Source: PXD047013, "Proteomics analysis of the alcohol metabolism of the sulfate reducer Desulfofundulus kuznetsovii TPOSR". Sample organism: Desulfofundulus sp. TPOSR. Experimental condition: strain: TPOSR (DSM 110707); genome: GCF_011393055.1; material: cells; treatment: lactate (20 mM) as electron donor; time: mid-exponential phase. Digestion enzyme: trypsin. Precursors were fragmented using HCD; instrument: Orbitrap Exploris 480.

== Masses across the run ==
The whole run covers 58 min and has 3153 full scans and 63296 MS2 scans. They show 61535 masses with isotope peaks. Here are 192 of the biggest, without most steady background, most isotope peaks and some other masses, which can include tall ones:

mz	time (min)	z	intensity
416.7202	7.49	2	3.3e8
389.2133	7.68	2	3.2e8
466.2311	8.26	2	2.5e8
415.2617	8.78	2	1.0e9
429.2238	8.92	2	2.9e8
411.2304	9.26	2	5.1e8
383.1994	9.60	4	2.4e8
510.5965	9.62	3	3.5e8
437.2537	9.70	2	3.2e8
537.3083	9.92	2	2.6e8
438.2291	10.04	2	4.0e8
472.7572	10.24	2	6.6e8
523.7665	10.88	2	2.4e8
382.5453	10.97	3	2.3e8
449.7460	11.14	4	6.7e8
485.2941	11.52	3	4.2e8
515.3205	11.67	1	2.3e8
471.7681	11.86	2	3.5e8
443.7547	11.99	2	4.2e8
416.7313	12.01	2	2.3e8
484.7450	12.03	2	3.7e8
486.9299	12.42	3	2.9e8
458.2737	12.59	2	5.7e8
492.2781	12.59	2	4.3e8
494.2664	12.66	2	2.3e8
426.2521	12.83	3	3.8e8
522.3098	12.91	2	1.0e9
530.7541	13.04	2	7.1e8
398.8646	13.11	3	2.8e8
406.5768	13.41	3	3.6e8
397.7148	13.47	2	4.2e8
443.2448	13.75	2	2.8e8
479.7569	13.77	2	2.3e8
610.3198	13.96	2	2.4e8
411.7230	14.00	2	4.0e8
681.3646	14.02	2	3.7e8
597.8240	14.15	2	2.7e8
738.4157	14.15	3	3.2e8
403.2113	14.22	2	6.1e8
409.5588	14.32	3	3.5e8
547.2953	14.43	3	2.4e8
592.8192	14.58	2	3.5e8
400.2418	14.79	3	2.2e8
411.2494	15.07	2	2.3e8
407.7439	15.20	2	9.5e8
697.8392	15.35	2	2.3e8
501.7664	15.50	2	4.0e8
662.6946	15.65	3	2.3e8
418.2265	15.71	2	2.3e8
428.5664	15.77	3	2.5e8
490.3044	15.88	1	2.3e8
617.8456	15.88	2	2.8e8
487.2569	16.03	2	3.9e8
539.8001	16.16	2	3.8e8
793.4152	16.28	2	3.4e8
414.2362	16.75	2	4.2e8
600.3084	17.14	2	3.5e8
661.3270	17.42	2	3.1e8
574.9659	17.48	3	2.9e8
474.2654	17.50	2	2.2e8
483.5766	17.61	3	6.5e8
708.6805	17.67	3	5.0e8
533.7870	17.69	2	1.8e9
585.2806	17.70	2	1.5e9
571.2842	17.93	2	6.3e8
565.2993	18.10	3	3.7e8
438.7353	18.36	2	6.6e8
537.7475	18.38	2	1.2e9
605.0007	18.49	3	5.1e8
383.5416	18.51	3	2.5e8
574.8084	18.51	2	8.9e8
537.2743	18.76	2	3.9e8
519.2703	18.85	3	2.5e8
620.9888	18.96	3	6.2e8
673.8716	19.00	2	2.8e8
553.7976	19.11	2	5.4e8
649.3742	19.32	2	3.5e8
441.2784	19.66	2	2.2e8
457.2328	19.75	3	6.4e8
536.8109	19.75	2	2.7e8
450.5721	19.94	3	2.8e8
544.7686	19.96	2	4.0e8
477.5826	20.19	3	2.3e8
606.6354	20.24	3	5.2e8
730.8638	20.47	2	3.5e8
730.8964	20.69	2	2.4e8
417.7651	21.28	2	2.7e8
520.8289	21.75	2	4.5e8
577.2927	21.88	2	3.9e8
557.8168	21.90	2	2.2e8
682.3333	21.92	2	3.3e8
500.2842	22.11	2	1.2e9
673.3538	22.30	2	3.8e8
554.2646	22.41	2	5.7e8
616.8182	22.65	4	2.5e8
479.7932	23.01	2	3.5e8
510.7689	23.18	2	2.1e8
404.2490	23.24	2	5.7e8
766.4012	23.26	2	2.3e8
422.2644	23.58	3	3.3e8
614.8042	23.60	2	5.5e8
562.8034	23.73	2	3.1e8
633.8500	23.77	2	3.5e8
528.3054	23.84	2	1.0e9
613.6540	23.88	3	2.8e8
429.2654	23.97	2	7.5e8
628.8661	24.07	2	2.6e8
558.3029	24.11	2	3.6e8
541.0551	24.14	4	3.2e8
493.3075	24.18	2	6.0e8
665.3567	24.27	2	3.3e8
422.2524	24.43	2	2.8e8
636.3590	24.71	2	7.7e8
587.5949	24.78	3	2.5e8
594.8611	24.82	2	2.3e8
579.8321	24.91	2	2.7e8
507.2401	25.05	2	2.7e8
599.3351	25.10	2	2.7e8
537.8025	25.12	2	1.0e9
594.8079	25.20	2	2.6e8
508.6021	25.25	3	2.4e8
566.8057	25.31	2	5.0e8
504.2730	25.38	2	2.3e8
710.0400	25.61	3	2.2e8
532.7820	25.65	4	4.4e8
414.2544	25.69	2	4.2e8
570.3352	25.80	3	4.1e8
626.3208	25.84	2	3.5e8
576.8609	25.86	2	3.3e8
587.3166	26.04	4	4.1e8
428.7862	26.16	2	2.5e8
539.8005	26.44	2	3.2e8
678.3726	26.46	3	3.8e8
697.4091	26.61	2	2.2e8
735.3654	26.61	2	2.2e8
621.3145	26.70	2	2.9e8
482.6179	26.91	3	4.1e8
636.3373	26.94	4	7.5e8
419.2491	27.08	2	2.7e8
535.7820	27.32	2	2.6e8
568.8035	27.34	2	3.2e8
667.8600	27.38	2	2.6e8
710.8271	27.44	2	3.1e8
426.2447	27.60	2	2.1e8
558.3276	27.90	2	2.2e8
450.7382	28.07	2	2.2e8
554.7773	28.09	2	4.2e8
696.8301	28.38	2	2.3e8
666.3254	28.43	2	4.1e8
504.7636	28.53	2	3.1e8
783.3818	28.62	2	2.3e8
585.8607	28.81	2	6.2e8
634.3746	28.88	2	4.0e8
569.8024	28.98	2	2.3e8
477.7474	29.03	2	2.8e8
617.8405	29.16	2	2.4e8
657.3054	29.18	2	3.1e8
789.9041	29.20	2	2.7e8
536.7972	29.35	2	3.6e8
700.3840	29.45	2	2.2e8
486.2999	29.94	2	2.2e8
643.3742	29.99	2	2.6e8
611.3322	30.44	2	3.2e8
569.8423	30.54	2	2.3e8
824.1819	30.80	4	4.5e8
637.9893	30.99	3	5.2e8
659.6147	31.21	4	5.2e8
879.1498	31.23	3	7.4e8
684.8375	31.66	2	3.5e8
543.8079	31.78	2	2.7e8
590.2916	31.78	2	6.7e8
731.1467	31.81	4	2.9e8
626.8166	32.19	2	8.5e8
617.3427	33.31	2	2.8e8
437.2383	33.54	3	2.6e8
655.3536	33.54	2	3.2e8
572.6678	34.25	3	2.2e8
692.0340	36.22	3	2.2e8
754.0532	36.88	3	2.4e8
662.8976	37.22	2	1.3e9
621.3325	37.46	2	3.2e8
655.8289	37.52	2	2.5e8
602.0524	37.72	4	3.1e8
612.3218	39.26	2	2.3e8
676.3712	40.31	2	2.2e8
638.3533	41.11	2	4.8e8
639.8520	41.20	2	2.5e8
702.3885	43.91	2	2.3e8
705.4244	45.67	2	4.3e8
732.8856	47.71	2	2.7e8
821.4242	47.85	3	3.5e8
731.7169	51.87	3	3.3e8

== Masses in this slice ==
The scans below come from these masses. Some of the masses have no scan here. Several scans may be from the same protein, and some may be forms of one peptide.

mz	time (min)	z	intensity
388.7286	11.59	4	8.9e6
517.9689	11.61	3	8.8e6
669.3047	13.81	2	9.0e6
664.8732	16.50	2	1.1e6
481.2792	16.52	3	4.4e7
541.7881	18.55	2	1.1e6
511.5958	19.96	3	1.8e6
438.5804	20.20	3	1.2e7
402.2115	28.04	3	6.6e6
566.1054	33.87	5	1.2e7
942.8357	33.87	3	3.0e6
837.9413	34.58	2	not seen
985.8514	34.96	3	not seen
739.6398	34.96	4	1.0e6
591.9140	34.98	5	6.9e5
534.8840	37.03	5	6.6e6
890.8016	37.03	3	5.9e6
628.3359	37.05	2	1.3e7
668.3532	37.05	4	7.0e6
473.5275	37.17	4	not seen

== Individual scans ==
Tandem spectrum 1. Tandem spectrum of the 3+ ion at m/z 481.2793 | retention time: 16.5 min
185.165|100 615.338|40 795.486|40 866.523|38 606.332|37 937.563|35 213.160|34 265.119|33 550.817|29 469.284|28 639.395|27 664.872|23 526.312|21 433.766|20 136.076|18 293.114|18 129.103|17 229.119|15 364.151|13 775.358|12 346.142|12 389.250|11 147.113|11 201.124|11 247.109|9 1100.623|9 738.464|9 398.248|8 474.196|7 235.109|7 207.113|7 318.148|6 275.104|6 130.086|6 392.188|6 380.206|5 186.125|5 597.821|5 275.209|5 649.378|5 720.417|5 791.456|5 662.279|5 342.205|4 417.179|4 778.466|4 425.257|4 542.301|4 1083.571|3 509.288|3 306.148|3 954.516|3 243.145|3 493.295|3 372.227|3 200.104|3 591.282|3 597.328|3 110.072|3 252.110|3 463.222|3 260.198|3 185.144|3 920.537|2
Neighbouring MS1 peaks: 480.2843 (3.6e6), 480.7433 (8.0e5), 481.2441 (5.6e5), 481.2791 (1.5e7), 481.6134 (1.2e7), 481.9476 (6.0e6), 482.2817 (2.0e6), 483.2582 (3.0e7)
Candidate: IVEYAAGVLHNKK
ID confidence: 99%
From: Ferredoxin (SAMN02745219_02238, A0A1M6I7X9, Desulfofundulus thermosubterraneus)
Explained peaks:
* 110.072 = immonium H
* 129.103 = y1-H2O
* 130.086 = y1-NH3
* 136.076 = immonium Y
* 147.113 = y1
* 185.165 = a2
* 200.104 = int(AAG)
* 201.124 = int(VE-CO)
* 207.113 = int(YA-CO)
* 213.160 = b2
* 229.119 = int(VE)
* 235.109 = int(YA)
* 243.145 = int(NK)
* 252.110 = int(HN)
* 265.119 = int(EY-CO)
* 275.104 = int(EY-H2O)
* 275.209 = y2
* 293.114 = int(EY)
* 306.148 = int(YAA)
* 342.205 = b3
* 346.142 = int(EYA-H2O)
* 364.151 = int(EYA)
* 372.227 = y3-NH3
* 380.206 = int(HNK)
* 389.250 = y3
* 398.248 = y7²⁺
* 425.257 = y8-NH3²⁺
* 433.766 = y8²⁺
* 463.222 = int(VEYA)
* 469.284 = y9²⁺
* 509.288 = y4-NH3
* 526.312 = y4
* 542.301 = y10-NH3²⁺
* 550.817 = y10²⁺
* 606.332 = y11-H2O²⁺
* 615.338 = y11²⁺
* 639.395 = y5
* 664.872 = y12²⁺
* 738.464 = y6
* 778.466 = y7-NH3
* 795.486 = y7
* 866.523 = y8
* 920.537 = y9-NH3
* 937.563 = y9
* 1100.623 = y10

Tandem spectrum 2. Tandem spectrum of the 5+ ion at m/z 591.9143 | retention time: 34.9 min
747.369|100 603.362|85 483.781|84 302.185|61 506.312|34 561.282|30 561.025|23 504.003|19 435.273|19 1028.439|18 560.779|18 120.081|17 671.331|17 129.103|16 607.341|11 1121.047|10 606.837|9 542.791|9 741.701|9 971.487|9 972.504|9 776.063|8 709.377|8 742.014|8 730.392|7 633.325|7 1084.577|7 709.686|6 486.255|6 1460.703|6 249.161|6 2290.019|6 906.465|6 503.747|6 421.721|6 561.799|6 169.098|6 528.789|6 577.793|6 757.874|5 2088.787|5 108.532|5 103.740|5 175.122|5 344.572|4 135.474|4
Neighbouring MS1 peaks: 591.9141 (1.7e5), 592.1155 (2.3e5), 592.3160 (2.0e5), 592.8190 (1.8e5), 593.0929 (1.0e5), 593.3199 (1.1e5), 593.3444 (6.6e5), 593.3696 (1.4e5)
Candidate: ERAKDELEIKPFTSHDDLDIPAFLR
ID confidence: 90%
From: Cell division protein FtsZ (ftsZ, A0A1M6CE60, Desulfofundulus thermosubterraneus)
Explained peaks:
* 120.081 = immonium F
* 169.098 = int(PA)
* 302.185 = y5²⁺
* 421.721 = b7²⁺
* 435.273 = y3
* 486.255 = int(KDEL)
* 506.312 = y4
* 542.791 = b9²⁺
* 603.362 = y5
* 606.837 = b10²⁺
* 607.341 = b10²⁺ 13C
* 671.331 = b17³⁺
* 747.369 = b19³⁺
* 971.487 = b8
* 1084.577 = b9

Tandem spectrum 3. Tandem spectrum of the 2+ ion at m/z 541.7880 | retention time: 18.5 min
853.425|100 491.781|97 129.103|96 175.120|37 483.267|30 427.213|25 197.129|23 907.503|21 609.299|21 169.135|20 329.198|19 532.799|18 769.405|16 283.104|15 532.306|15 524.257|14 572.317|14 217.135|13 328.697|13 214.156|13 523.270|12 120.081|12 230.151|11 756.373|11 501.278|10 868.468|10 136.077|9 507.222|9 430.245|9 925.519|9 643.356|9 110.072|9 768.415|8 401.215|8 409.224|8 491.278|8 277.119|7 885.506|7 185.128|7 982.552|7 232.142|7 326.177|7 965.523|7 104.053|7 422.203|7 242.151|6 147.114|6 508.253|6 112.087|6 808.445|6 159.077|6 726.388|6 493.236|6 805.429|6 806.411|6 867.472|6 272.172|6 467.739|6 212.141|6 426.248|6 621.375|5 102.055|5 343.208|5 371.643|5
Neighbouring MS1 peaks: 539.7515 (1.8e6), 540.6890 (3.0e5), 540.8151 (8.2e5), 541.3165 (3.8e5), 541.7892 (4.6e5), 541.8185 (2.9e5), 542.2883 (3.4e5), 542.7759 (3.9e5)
Candidate: TKPFTFEGR
ID confidence: 99%
From: Cell division protein FtsZ (ftsZ, A0A1M6CE60, Desulfofundulus thermosubterraneus)
Explained peaks:
* 102.055 = immonium E
* 112.087 = immonium R-NH3
* 120.081 = immonium F
* 175.120 = y1
* 212.141 = b2-H2O
* 230.151 = b2
* 232.142 = y2
* 427.213 = y7²⁺
* 508.253 = y4
* 609.299 = y5
* 756.373 = y6
* 853.425 = y7

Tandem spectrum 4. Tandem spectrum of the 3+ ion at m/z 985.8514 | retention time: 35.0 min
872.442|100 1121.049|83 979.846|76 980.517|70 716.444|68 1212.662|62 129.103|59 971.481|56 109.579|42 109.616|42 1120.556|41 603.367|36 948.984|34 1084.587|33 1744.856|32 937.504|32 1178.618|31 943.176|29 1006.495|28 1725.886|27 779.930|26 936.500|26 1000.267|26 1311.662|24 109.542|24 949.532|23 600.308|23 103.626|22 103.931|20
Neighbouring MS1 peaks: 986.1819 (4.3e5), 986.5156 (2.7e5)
Candidate: ERAKDELEIKPFTSHDDLDIPAFLR
ID confidence: 90%
From: Cell division protein FtsZ (ftsZ, A0A1M6CE60, Desulfofundulus thermosubterraneus)
Explained peaks:
* 600.308 = b5
* 603.367 = y5
* 716.444 = y6
* 872.442 = y15²⁺
* 936.500 = y16²⁺
* 948.984 = b16²⁺
* 971.481 = b8
* 979.846 = p-H2O³⁺
* 1006.495 = b17²⁺
* 1120.556 = b19²⁺
* 1121.049 = b19²⁺ 13C
* 1178.618 = y20²⁺
* 1212.662 = b10
* 1311.662 = y11
* 1725.886 = y15-H2O

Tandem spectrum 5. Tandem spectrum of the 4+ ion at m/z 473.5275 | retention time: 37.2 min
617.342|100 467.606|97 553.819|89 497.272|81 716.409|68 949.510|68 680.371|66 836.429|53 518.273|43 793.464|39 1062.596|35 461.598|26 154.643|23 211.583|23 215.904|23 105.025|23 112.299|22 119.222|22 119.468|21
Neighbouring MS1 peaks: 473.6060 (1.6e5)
Candidate: IGSALIHADALLVVSHFK
ID confidence: 90%
From: Ferredoxin (SAMN02745219_02238, A0A1M6I7X9, Desulfofundulus thermosubterraneus)
Explained peaks:
* 518.273 = y4
* 617.342 = y5
* 716.409 = y6
* 949.510 = b10
* 1062.596 = b11

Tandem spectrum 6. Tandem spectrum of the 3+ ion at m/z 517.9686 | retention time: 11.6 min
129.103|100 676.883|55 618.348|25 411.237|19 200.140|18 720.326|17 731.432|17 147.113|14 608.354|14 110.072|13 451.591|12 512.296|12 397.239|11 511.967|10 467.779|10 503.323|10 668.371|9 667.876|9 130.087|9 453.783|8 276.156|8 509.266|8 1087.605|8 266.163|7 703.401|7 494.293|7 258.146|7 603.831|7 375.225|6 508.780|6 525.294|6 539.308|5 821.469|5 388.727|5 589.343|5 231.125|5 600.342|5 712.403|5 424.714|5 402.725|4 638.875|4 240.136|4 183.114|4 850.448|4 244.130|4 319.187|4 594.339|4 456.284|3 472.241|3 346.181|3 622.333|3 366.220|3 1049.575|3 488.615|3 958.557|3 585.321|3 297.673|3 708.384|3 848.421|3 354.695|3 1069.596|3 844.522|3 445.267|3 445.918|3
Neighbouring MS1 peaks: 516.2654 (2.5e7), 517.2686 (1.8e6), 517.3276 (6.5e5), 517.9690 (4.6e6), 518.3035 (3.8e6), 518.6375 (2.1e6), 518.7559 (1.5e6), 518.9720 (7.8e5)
Candidate: AKHKENLLDKVEK
ID confidence: 99%
From: Ferredoxin (SAMN02745219_02238, A0A1M6I7X9, Desulfofundulus thermosubterraneus)
Explained peaks:
* 110.072 = immonium H
* 129.103 = y1-H2O
* 130.087 = y1-NH3
* 147.113 = y1
* 183.114 = b2-NH3
* 200.140 = b2
* 244.130 = int(DK)
* 258.146 = y2-H2O
* 266.163 = int(KH)
* 276.156 = y2
* 297.673 = b5²⁺
* 319.187 = b3-H2O
* 346.181 = b6-NH3²⁺
* 354.695 = b6²⁺
* 366.220 = y6²⁺
* 375.225 = y3
* 402.725 = b7-NH3²⁺
* 411.237 = b7²⁺
* 451.591 = y11³⁺
* 456.284 = int(LDKV)
* 467.779 = b8²⁺
* 472.241 = int(DKVE)
* 494.293 = y12³⁺
* 503.323 = y4
* 511.967 = p-H2O³⁺
* 512.296 = p-NH3³⁺
* 525.294 = b9²⁺
* 589.343 = b10²⁺
* 594.339 = b5
* 600.342 = y5-H2O
* 608.354 = y10²⁺
* 618.348 = y5
* 638.875 = b11²⁺
* 667.876 = y11-H2O²⁺
* 668.371 = y11-NH3²⁺
* 676.883 = y11²⁺
* 703.401 = b12²⁺
* 708.384 = b6
* 731.432 = y6
* 821.469 = b7
* 844.522 = y7
* 958.557 = y8
* 1049.575 = b9
* 1069.596 = y9-H2O
* 1087.605 = y9

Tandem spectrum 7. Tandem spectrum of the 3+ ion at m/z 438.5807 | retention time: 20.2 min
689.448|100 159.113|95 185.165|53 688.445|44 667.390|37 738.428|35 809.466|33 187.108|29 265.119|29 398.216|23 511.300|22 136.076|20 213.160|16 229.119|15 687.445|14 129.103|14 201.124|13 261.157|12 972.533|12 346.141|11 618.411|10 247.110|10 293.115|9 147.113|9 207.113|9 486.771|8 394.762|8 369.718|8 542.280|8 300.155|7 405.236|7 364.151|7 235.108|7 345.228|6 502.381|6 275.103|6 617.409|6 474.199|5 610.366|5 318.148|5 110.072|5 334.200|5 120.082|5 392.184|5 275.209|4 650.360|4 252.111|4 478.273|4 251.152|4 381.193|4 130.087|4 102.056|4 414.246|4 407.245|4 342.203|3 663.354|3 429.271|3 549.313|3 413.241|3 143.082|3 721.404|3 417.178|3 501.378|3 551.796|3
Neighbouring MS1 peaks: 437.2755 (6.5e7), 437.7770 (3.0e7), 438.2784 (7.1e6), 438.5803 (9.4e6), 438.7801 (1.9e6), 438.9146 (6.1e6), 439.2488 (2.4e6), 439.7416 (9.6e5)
Against scan 1, the neutral mass is about 128.10 Da lighter. Shared peaks include scan 1's b2, b3 and y1. Moved by the same mass: that scan's y3 to 261.157 (y2 here), y4 to 398.216 (y3 here), y5 to 511.300 (y4 here), y6 to 610.366 (y5 here), y7 to 667.390 (y6 here).
Candidate: IVEYAAGVLHNK
ID confidence: 99%
From: Ferredoxin (SAMN02745219_02238, A0A1M6I7X9, Desulfofundulus thermosubterraneus)
Explained peaks:
* 102.056 = immonium E
* 110.072 = immonium H
* 129.103 = y1-H2O
* 130.087 = y1-NH3
* 136.076 = immonium Y
* 147.113 = y1
* 185.165 = a2
* 213.160 = b2
* 261.157 = y2
* 334.200 = y6²⁺
* 342.203 = b3
* 346.141 = int(EYA-H2O)
* 364.151 = int(EYA)
* 369.718 = y7²⁺
* 381.193 = y3-NH3
* 392.184 = int(VEY)
* 398.216 = y3
* 405.236 = y8²⁺
* 407.245 = int(GVLH)
* 486.771 = y9²⁺
* 511.300 = y4
* 542.280 = y10-H2O²⁺
* 610.366 = y5
* 650.360 = y6-NH3
* 667.390 = y6
* 721.404 = y7-NH3
* 738.428 = y7
* 809.466 = y8
* 972.533 = y9

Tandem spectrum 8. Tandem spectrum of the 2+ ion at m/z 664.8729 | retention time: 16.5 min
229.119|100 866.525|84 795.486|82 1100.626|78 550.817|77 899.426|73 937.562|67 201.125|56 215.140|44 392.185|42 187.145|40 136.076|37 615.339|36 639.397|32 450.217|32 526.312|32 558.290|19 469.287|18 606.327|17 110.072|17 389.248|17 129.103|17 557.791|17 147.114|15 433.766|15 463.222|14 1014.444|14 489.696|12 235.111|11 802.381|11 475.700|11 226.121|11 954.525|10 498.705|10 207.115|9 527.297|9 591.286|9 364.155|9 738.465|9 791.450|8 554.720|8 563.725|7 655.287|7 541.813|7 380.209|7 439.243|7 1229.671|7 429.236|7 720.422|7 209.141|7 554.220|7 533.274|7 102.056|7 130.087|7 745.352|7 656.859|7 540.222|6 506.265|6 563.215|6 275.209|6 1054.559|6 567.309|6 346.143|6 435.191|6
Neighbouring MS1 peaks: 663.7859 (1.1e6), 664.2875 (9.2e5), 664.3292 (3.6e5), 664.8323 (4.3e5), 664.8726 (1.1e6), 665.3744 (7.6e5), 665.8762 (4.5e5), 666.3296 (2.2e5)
Against scan 1, this peptide measures about 113.08 Da lighter. The two peak together, so the shorter may have broken off the longer in the ion source. The peaks in common include scan 1's y7, y8, y8²⁺, y9, y9²⁺, y10, y10²⁺ and y11²⁺. Moved by the same mass: scan 1's b3 to 229.119 (b2 here).
Candidate: VEYAAGVLHNKK
ID confidence: 99%
From: Ferredoxin (SAMN02745219_02238, A0A1M6I7X9, Desulfofundulus thermosubterraneus)
Explained peaks:
* 102.056 = immonium E
* 110.072 = immonium H
* 129.103 = y1-H2O
* 130.087 = y1-NH3
* 136.076 = immonium Y
* 147.114 = y1
* 201.125 = a2
* 207.115 = int(YA-CO)
* 229.119 = b2
* 235.111 = int(YA)
* 275.209 = y2
* 380.209 = int(HNK)
* 389.248 = y3
* 392.185 = b3
* 433.766 = y8²⁺
* 435.191 = int(EYAA)
* 463.222 = b4
* 469.287 = y9²⁺
* 526.312 = y4
* 550.817 = y10²⁺
* 591.286 = b6
* 615.339 = y11²⁺
* 639.397 = y5
* 738.465 = y6
* 795.486 = y7
* 866.525 = y8
* 937.562 = y9
* 1100.626 = y10
* 1229.671 = y11

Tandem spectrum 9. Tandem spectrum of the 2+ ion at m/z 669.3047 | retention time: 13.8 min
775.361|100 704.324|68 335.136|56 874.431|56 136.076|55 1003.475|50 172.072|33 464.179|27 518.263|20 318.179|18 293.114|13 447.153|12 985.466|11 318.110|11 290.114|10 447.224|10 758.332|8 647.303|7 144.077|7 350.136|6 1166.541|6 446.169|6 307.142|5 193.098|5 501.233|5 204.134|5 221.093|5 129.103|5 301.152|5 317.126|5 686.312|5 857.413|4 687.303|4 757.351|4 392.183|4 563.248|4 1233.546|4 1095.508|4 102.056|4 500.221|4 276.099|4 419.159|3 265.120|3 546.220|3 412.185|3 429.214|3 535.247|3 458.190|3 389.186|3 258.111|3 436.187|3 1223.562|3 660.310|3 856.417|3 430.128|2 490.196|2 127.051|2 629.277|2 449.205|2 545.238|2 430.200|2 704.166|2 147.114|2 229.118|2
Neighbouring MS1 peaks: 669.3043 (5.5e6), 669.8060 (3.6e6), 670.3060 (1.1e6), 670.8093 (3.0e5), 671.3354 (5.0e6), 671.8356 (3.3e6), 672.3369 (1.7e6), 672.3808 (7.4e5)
Candidate: NGYEVAGEAENGK
ID confidence: 99%
From: Stage 0 sporulation protein A homolog (SAMN02745219_01559, A0A1M6FV12, Desulfofundulus thermosubterraneus)
Explained peaks:
* 102.056 = immonium E
* 129.103 = y1-H2O
* 136.076 = immonium Y
* 144.077 = a2
* 147.114 = y1
* 172.072 = b2
* 193.098 = int(GY-CO)
* 204.134 = y2
* 221.093 = int(GY)
* 229.118 = int(EV)
* 258.111 = int(AGE)
* 265.120 = int(YE-CO)
* 293.114 = int(YE)
* 301.152 = y3-NH3
* 307.142 = a3
* 317.126 = b3-H2O
* 318.110 = b3-NH3
* 318.179 = y3
* 335.136 = b3
* 350.136 = int(GYE)
* 392.183 = int(YEV)
* 429.214 = y4-H2O
* 436.187 = a4
* 446.169 = b4-H2O
* 447.153 = b4-NH3
* 447.224 = y4
* 449.205 = int(GYEV)
* 464.179 = b4
* 501.233 = y5-NH3
* 518.263 = y5
* 545.238 = b5-H2O
* 546.220 = b5-NH3
* 563.248 = b5
* 647.303 = y6
* 686.312 = y7-H2O
* 687.303 = y7-NH3
* 704.324 = y7
* 757.351 = y8-H2O
* 758.332 = y8-NH3
* 775.361 = y8
* 856.417 = y9-H2O
* 874.431 = y9
* 985.466 = y10-H2O
* 1003.475 = y10
* 1166.541 = y11
* 1223.562 = y12

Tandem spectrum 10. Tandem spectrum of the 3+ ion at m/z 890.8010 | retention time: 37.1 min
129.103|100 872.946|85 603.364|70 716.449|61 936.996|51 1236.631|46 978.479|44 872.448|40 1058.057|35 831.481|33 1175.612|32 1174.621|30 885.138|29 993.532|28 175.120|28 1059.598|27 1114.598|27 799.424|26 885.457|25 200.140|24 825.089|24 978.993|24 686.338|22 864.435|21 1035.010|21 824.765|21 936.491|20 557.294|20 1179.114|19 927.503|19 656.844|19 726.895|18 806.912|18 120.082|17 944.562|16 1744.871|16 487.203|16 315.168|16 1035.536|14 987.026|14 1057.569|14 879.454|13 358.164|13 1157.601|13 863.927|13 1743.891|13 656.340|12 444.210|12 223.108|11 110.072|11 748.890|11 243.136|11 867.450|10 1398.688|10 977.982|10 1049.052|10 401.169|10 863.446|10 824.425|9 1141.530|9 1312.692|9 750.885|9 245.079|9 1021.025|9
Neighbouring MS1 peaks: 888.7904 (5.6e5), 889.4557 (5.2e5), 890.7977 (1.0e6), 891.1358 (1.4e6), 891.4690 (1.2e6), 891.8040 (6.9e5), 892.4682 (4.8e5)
Against scan 4, this peptide measures about 285.15 Da lighter. Recurring here: that scan's y5, y6, y15²⁺ and y16²⁺. Shifted by that mass, divided by the ion's charge: scan 4's b8 to 686.338 (b6 here), b10 to 927.503 (b8 here), b17²⁺ to 863.927 (b15²⁺ here), b19²⁺ to 977.982 (b17²⁺ here).
Candidate: AKDELEIKPFTSHDDLDIPAFLR
ID confidence: 99%
From: Cell division protein FtsZ (ftsZ, A0A1M6CE60, Desulfofundulus thermosubterraneus)
Explained peaks:
* 110.072 = immonium H
* 120.082 = immonium F
* 175.120 = y1
* 200.140 = b2
* 243.136 = int(EL)
* 245.079 = int(DE)
* 315.168 = b3
* 358.164 = int(DEL)
* 444.210 = b4
* 487.203 = int(DELE)
* 557.294 = b5
* 603.364 = y5
* 656.340 = y11²⁺
* 656.844 = y11²⁺ 13C
* 686.338 = b6
* 716.449 = y6
* 748.890 = b13²⁺
* 799.424 = b7
* 824.425 = y21³⁺
* 824.765 = y21³⁺ 13C
* 831.481 = y7
* 863.446 = y15-H2O²⁺
* 863.927 = b15²⁺
* 864.435 = b15²⁺ 13C
* 872.448 = y15²⁺
* 885.138 = p-NH3³⁺
* 927.503 = b8
* 936.491 = y16²⁺
* 944.562 = y8
* 977.982 = b17²⁺
* 1049.052 = y18-NH3²⁺
* 1057.569 = y18²⁺
* 1059.598 = y9
* 1157.601 = y10-NH3
* 1174.621 = y10
* 1398.688 = y12
* 1743.891 = y15

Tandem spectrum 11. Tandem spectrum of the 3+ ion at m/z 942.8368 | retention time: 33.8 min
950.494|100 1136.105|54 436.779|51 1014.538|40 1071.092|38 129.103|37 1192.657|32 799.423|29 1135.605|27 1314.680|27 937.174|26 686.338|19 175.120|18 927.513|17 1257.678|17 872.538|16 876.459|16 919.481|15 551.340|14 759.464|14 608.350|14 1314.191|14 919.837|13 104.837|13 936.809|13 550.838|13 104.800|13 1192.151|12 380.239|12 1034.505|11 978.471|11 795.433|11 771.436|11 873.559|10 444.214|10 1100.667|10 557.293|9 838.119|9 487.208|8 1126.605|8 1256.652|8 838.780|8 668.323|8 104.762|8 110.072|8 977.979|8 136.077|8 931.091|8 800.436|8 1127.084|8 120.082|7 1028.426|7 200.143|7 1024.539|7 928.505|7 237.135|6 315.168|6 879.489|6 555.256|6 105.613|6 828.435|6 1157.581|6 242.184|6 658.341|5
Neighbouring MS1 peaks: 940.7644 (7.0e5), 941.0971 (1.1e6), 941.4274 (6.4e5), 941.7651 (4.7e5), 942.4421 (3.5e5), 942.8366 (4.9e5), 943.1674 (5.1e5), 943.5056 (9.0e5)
Relative to scan 10, the neutral mass is about 156.11 Da heavier. The peaks in common include scan 10's b3, b4, b5, b6, b7, b8, b17²⁺ and y1. Moved by the same mass, divided by the ion's charge: that scan's y5 to 759.464 (y6 here), y6 to 872.538 (y7 here), y8 to 1100.667 (y9 here), y15²⁺ to 950.494 (y16²⁺ here), y16²⁺ to 1014.538 (y17²⁺ here).
Candidate: AKDELEIKPFTSHDDLDIPAFLRR
ID confidence: 99%
From: Cell division protein FtsZ (ftsZ, A0A1M6CE60, Desulfofundulus thermosubterraneus)
Explained peaks:
* 110.072 = immonium H
* 120.082 = immonium F
* 175.120 = y1
* 200.143 = b2
* 315.168 = b3
* 380.239 = y6²⁺
* 436.779 = y7²⁺
* 444.214 = b4
* 487.208 = int(DELE)
* 550.838 = y9²⁺
* 551.340 = y9²⁺ 13C
* 557.293 = b5
* 608.350 = y10²⁺
* 658.341 = a6
* 668.323 = b6-H2O
* 686.338 = b6
* 759.464 = y6
* 799.423 = b7
* 828.435 = y14²⁺
* 838.119 = y21³⁺
* 872.538 = y7
* 876.459 = y22³⁺
* 927.513 = b8
* 937.174 = p-NH3³⁺
* 950.494 = y16²⁺
* 977.979 = b17²⁺
* 1014.538 = y17²⁺
* 1034.505 = b18²⁺
* 1071.092 = y18²⁺
* 1100.667 = y9
* 1126.605 = y19-H2O²⁺
* 1127.084 = y19-NH3²⁺
* 1135.605 = y19²⁺
* 1136.105 = y19²⁺ 13C
* 1192.151 = y20²⁺
* 1192.657 = y20²⁺ 13C
* 1256.652 = y21²⁺
* 1314.191 = y22²⁺

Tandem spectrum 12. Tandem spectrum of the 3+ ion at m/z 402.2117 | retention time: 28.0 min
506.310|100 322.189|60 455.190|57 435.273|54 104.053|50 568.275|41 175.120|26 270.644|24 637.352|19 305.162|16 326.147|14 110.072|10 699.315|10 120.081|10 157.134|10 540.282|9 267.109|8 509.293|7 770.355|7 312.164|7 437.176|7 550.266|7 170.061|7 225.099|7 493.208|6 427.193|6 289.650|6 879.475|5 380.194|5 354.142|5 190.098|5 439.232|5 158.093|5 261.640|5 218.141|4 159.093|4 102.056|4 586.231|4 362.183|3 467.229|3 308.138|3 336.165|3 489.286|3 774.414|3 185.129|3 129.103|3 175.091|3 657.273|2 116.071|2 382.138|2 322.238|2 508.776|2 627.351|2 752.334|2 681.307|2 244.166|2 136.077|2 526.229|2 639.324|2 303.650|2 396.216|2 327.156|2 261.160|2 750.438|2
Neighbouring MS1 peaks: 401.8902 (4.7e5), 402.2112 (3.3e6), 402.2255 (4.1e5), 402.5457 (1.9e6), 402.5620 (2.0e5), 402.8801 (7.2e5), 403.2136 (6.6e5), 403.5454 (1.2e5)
Candidate: HTSIEMAFRI
ID confidence: 35%
Explained peaks:
* 102.056 = immonium E
* 104.053 = immonium M
* 110.072 = immonium H
* 120.081 = immonium F
* 218.141 = y3²⁺
* 308.138 = b3-H2O
* 326.147 = b3
* 435.273 = y3
* 439.232 = b4
* 489.286 = y4-NH3
* 506.310 = y4
* 540.282 = a5
* 550.266 = b5-H2O
* 568.275 = b5
* 637.352 = y5
* 681.307 = b6-H2O
* 699.315 = b6
* 770.355 = b7
* 879.475 = y7

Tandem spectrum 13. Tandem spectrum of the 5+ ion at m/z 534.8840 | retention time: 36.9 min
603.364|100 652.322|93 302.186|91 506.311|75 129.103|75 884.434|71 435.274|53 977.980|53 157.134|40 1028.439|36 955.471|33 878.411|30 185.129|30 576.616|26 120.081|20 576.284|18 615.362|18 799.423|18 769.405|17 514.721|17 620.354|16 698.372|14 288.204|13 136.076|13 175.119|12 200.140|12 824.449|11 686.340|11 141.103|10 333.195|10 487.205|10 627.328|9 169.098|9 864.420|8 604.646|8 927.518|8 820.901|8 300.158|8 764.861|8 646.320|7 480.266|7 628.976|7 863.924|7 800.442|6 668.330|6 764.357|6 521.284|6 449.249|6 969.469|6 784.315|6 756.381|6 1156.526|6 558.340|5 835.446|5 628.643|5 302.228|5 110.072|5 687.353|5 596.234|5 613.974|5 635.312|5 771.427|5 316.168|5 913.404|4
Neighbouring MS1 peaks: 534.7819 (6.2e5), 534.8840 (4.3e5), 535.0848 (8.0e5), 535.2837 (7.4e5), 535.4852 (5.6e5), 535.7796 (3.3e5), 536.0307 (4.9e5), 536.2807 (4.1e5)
The same neutral mass as scan 10, in a different charge state and at about the same time. Shared peaks include that scan's b2, b6, b7, b8, b15²⁺, b17²⁺, y1 and y5.
Candidate: AKDELEIKPFTSHDDLDIPAFLR
ID confidence: 99%
From: Cell division protein FtsZ (ftsZ, A0A1M6CE60, Desulfofundulus thermosubterraneus)
Explained peaks:
* 110.072 = immonium H
* 120.081 = immonium F
* 141.103 = int(PA-CO)
* 169.098 = int(PA)
* 175.119 = y1
* 200.140 = b2
* 288.204 = y2
* 302.186 = y5²⁺
* 316.168 = int(PAF)
* 435.274 = y3
* 487.205 = int(DELE)
* 506.311 = y4
* 576.284 = b15³⁺
* 576.616 = b15³⁺ 13C
* 603.364 = y5
* 613.974 = b16³⁺
* 652.322 = b17³⁺
* 668.330 = b6-H2O
* 686.340 = b6
* 771.427 = a7
* 799.423 = b7
* 863.924 = b15²⁺
* 864.420 = b15²⁺ 13C
* 927.518 = b8
* 969.469 = b17-NH3²⁺
* 977.980 = b17²⁺
Looks chimeric with: HGGIVGVFGYGGGVIGR/3 at m/z 534.62, with b6 521.284, y6 558.340, y7 615.362, b7 620.354, b9 824.449, y9 835.446

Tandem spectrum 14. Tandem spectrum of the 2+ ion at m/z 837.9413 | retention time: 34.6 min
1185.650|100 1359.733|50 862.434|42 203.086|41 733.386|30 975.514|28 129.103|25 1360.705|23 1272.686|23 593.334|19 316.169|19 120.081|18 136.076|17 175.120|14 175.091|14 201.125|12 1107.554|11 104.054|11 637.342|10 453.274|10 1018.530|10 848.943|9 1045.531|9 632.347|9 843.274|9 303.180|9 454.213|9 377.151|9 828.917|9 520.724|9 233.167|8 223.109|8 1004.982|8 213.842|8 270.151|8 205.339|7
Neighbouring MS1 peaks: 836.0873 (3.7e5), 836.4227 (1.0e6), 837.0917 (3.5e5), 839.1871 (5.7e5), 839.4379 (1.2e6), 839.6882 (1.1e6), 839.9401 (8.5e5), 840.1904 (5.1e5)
Candidate: MAISSPLLETSIEGAR
ID confidence: 99%
From: Cell division protein FtsZ (ftsZ, A0A1M6CE60, Desulfofundulus thermosubterraneus)
Explained peaks:
* 104.054 = immonium M
* 175.091 = a2
* 175.120 = y1
* 201.125 = int(IS)
* 203.086 = b2
* 303.180 = y3
* 316.169 = b3
* 453.274 = int(PLLE)
* 593.334 = y11²⁺
* 632.347 = y6
* 733.386 = y7
* 862.434 = y8
* 975.514 = y9
* 1185.650 = y11
* 1272.686 = y12
* 1359.733 = y13

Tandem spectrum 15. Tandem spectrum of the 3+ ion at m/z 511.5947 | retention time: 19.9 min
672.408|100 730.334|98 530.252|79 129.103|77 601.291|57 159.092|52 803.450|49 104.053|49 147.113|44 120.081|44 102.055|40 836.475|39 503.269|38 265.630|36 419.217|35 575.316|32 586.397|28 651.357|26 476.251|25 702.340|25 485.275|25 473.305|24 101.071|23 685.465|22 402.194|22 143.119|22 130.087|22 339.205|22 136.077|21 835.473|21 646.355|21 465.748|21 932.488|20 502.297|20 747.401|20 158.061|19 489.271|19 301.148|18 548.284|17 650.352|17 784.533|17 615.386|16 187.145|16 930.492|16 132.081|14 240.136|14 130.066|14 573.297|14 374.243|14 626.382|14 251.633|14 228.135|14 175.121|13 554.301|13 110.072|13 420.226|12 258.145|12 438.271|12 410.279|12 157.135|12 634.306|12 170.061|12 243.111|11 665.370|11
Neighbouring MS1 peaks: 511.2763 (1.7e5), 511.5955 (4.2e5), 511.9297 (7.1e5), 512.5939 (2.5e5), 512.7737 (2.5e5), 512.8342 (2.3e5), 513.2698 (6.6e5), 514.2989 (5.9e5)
Candidate: RMNQAEMGIQNLK
ID confidence: 99%
From: Cell division protein FtsZ (ftsZ, A0A1M6CE60, Desulfofundulus thermosubterraneus)
Explained peaks:
* 101.071 = immonium Q
* 102.055 = immonium E
* 104.053 = immonium M
* 129.103 = y1-H2O
* 130.087 = y1-NH3
* 147.113 = y1
* 265.630 = b4²⁺
* 301.148 = b5²⁺
* 374.243 = y3
* 402.194 = b3
* 485.275 = y4-NH3
* 502.297 = y4
* 530.252 = b4
* 573.297 = a5
* 601.291 = b5
* 615.386 = y5
* 672.408 = y6
* 702.340 = a6
* 730.334 = b6
* 803.450 = y7
* 932.488 = y8

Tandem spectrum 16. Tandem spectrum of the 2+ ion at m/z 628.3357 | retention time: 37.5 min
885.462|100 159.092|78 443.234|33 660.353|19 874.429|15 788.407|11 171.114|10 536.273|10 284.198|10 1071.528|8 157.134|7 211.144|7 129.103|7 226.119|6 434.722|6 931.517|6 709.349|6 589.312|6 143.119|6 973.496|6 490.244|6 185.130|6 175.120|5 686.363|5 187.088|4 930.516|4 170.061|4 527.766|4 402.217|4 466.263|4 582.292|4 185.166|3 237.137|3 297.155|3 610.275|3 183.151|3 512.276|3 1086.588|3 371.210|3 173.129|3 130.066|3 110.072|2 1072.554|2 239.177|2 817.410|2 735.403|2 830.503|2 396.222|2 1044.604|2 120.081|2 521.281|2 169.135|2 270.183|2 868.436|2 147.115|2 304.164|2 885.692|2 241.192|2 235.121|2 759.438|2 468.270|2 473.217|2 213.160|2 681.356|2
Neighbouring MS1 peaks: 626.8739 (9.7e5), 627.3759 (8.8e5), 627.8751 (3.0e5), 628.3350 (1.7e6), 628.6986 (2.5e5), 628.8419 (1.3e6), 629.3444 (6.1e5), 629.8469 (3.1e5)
Candidate: ALWPQAVWER
ID confidence: 99%
From: Ferredoxin (SAMN02745219_02238, A0A1M6I7X9, Desulfofundulus thermosubterraneus)
Explained peaks:
* 143.119 = int(AV-CO)
* 157.134 = a2
* 159.092 = immonium W
* 171.114 = int(AV)
* 175.120 = y1
* 185.130 = b2
* 226.119 = int(PQ)
* 304.164 = y2
* 371.210 = b3
* 434.722 = y7-NH3²⁺
* 443.234 = y7²⁺
* 468.270 = b4
* 473.217 = y3-NH3
* 490.244 = y3
* 527.766 = y8-NH3²⁺
* 536.273 = y8²⁺
* 589.312 = y4
* 660.353 = y5
* 788.407 = y6
* 868.436 = y7-NH3
* 885.462 = y7
* 1071.528 = y8

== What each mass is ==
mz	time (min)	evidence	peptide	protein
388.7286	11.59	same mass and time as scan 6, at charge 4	AKHKENLLDKVEK	Ferredoxin (A0A1M6I7X9)
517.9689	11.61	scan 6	AKHKENLLDKVEK	Ferredoxin (A0A1M6I7X9)
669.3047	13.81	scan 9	NGYEVAGEAENGK	Stage 0 sporulation protein A homolog (A0A1M6FV12)
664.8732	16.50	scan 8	VEYAAGVLHNKK	Ferredoxin (A0A1M6I7X9)
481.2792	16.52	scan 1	IVEYAAGVLHNKK	Ferredoxin (A0A1M6I7X9)
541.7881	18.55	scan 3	TKPFTFEGR	ftsZ
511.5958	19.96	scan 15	RMNQAEMGIQNLK	ftsZ
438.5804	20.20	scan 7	IVEYAAGVLHNK	Ferredoxin (A0A1M6I7X9)
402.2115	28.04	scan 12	HTSIEMAFRI (only a guess)	-
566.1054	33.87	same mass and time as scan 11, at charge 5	AKDELEIKPFTSHDDLDIPAFLRR	ftsZ
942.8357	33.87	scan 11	AKDELEIKPFTSHDDLDIPAFLRR	ftsZ
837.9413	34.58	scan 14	MAISSPLLETSIEGAR	ftsZ
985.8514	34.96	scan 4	ERAKDELEIKPFTSHDDLDIPAFLR	ftsZ
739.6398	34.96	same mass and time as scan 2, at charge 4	ERAKDELEIKPFTSHDDLDIPAFLR	ftsZ
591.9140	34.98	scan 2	ERAKDELEIKPFTSHDDLDIPAFLR	ftsZ
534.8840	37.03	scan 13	AKDELEIKPFTSHDDLDIPAFLR	ftsZ
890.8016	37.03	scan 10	AKDELEIKPFTSHDDLDIPAFLR	ftsZ
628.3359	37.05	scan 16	ALWPQAVWER	Ferredoxin (A0A1M6I7X9)
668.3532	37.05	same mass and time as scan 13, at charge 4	AKDELEIKPFTSHDDLDIPAFLR	ftsZ
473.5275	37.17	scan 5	IGSALIHADALLVVSHFK	Ferredoxin (A0A1M6I7X9)

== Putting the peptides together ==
- Scans 1, 5, 6, 7, 8 and 16: 6 peptides of Ferredoxin (SAMN02745219_02238, A0A1M6I7X9, Desulfofundulus thermosubterraneus). These scans cover residues 12-24, 138-155, 256-268 and 339-348 of its 368 residues.
- Scans 2, 3, 4, 10, 11, 13, 14 and 15: 6 peptides of Cell division protein FtsZ (ftsZ, A0A1M6CE60, Desulfofundulus thermosubterraneus). These scans cover residues 133-141, 143-155, 243-258 and 323-348 of its 350 residues.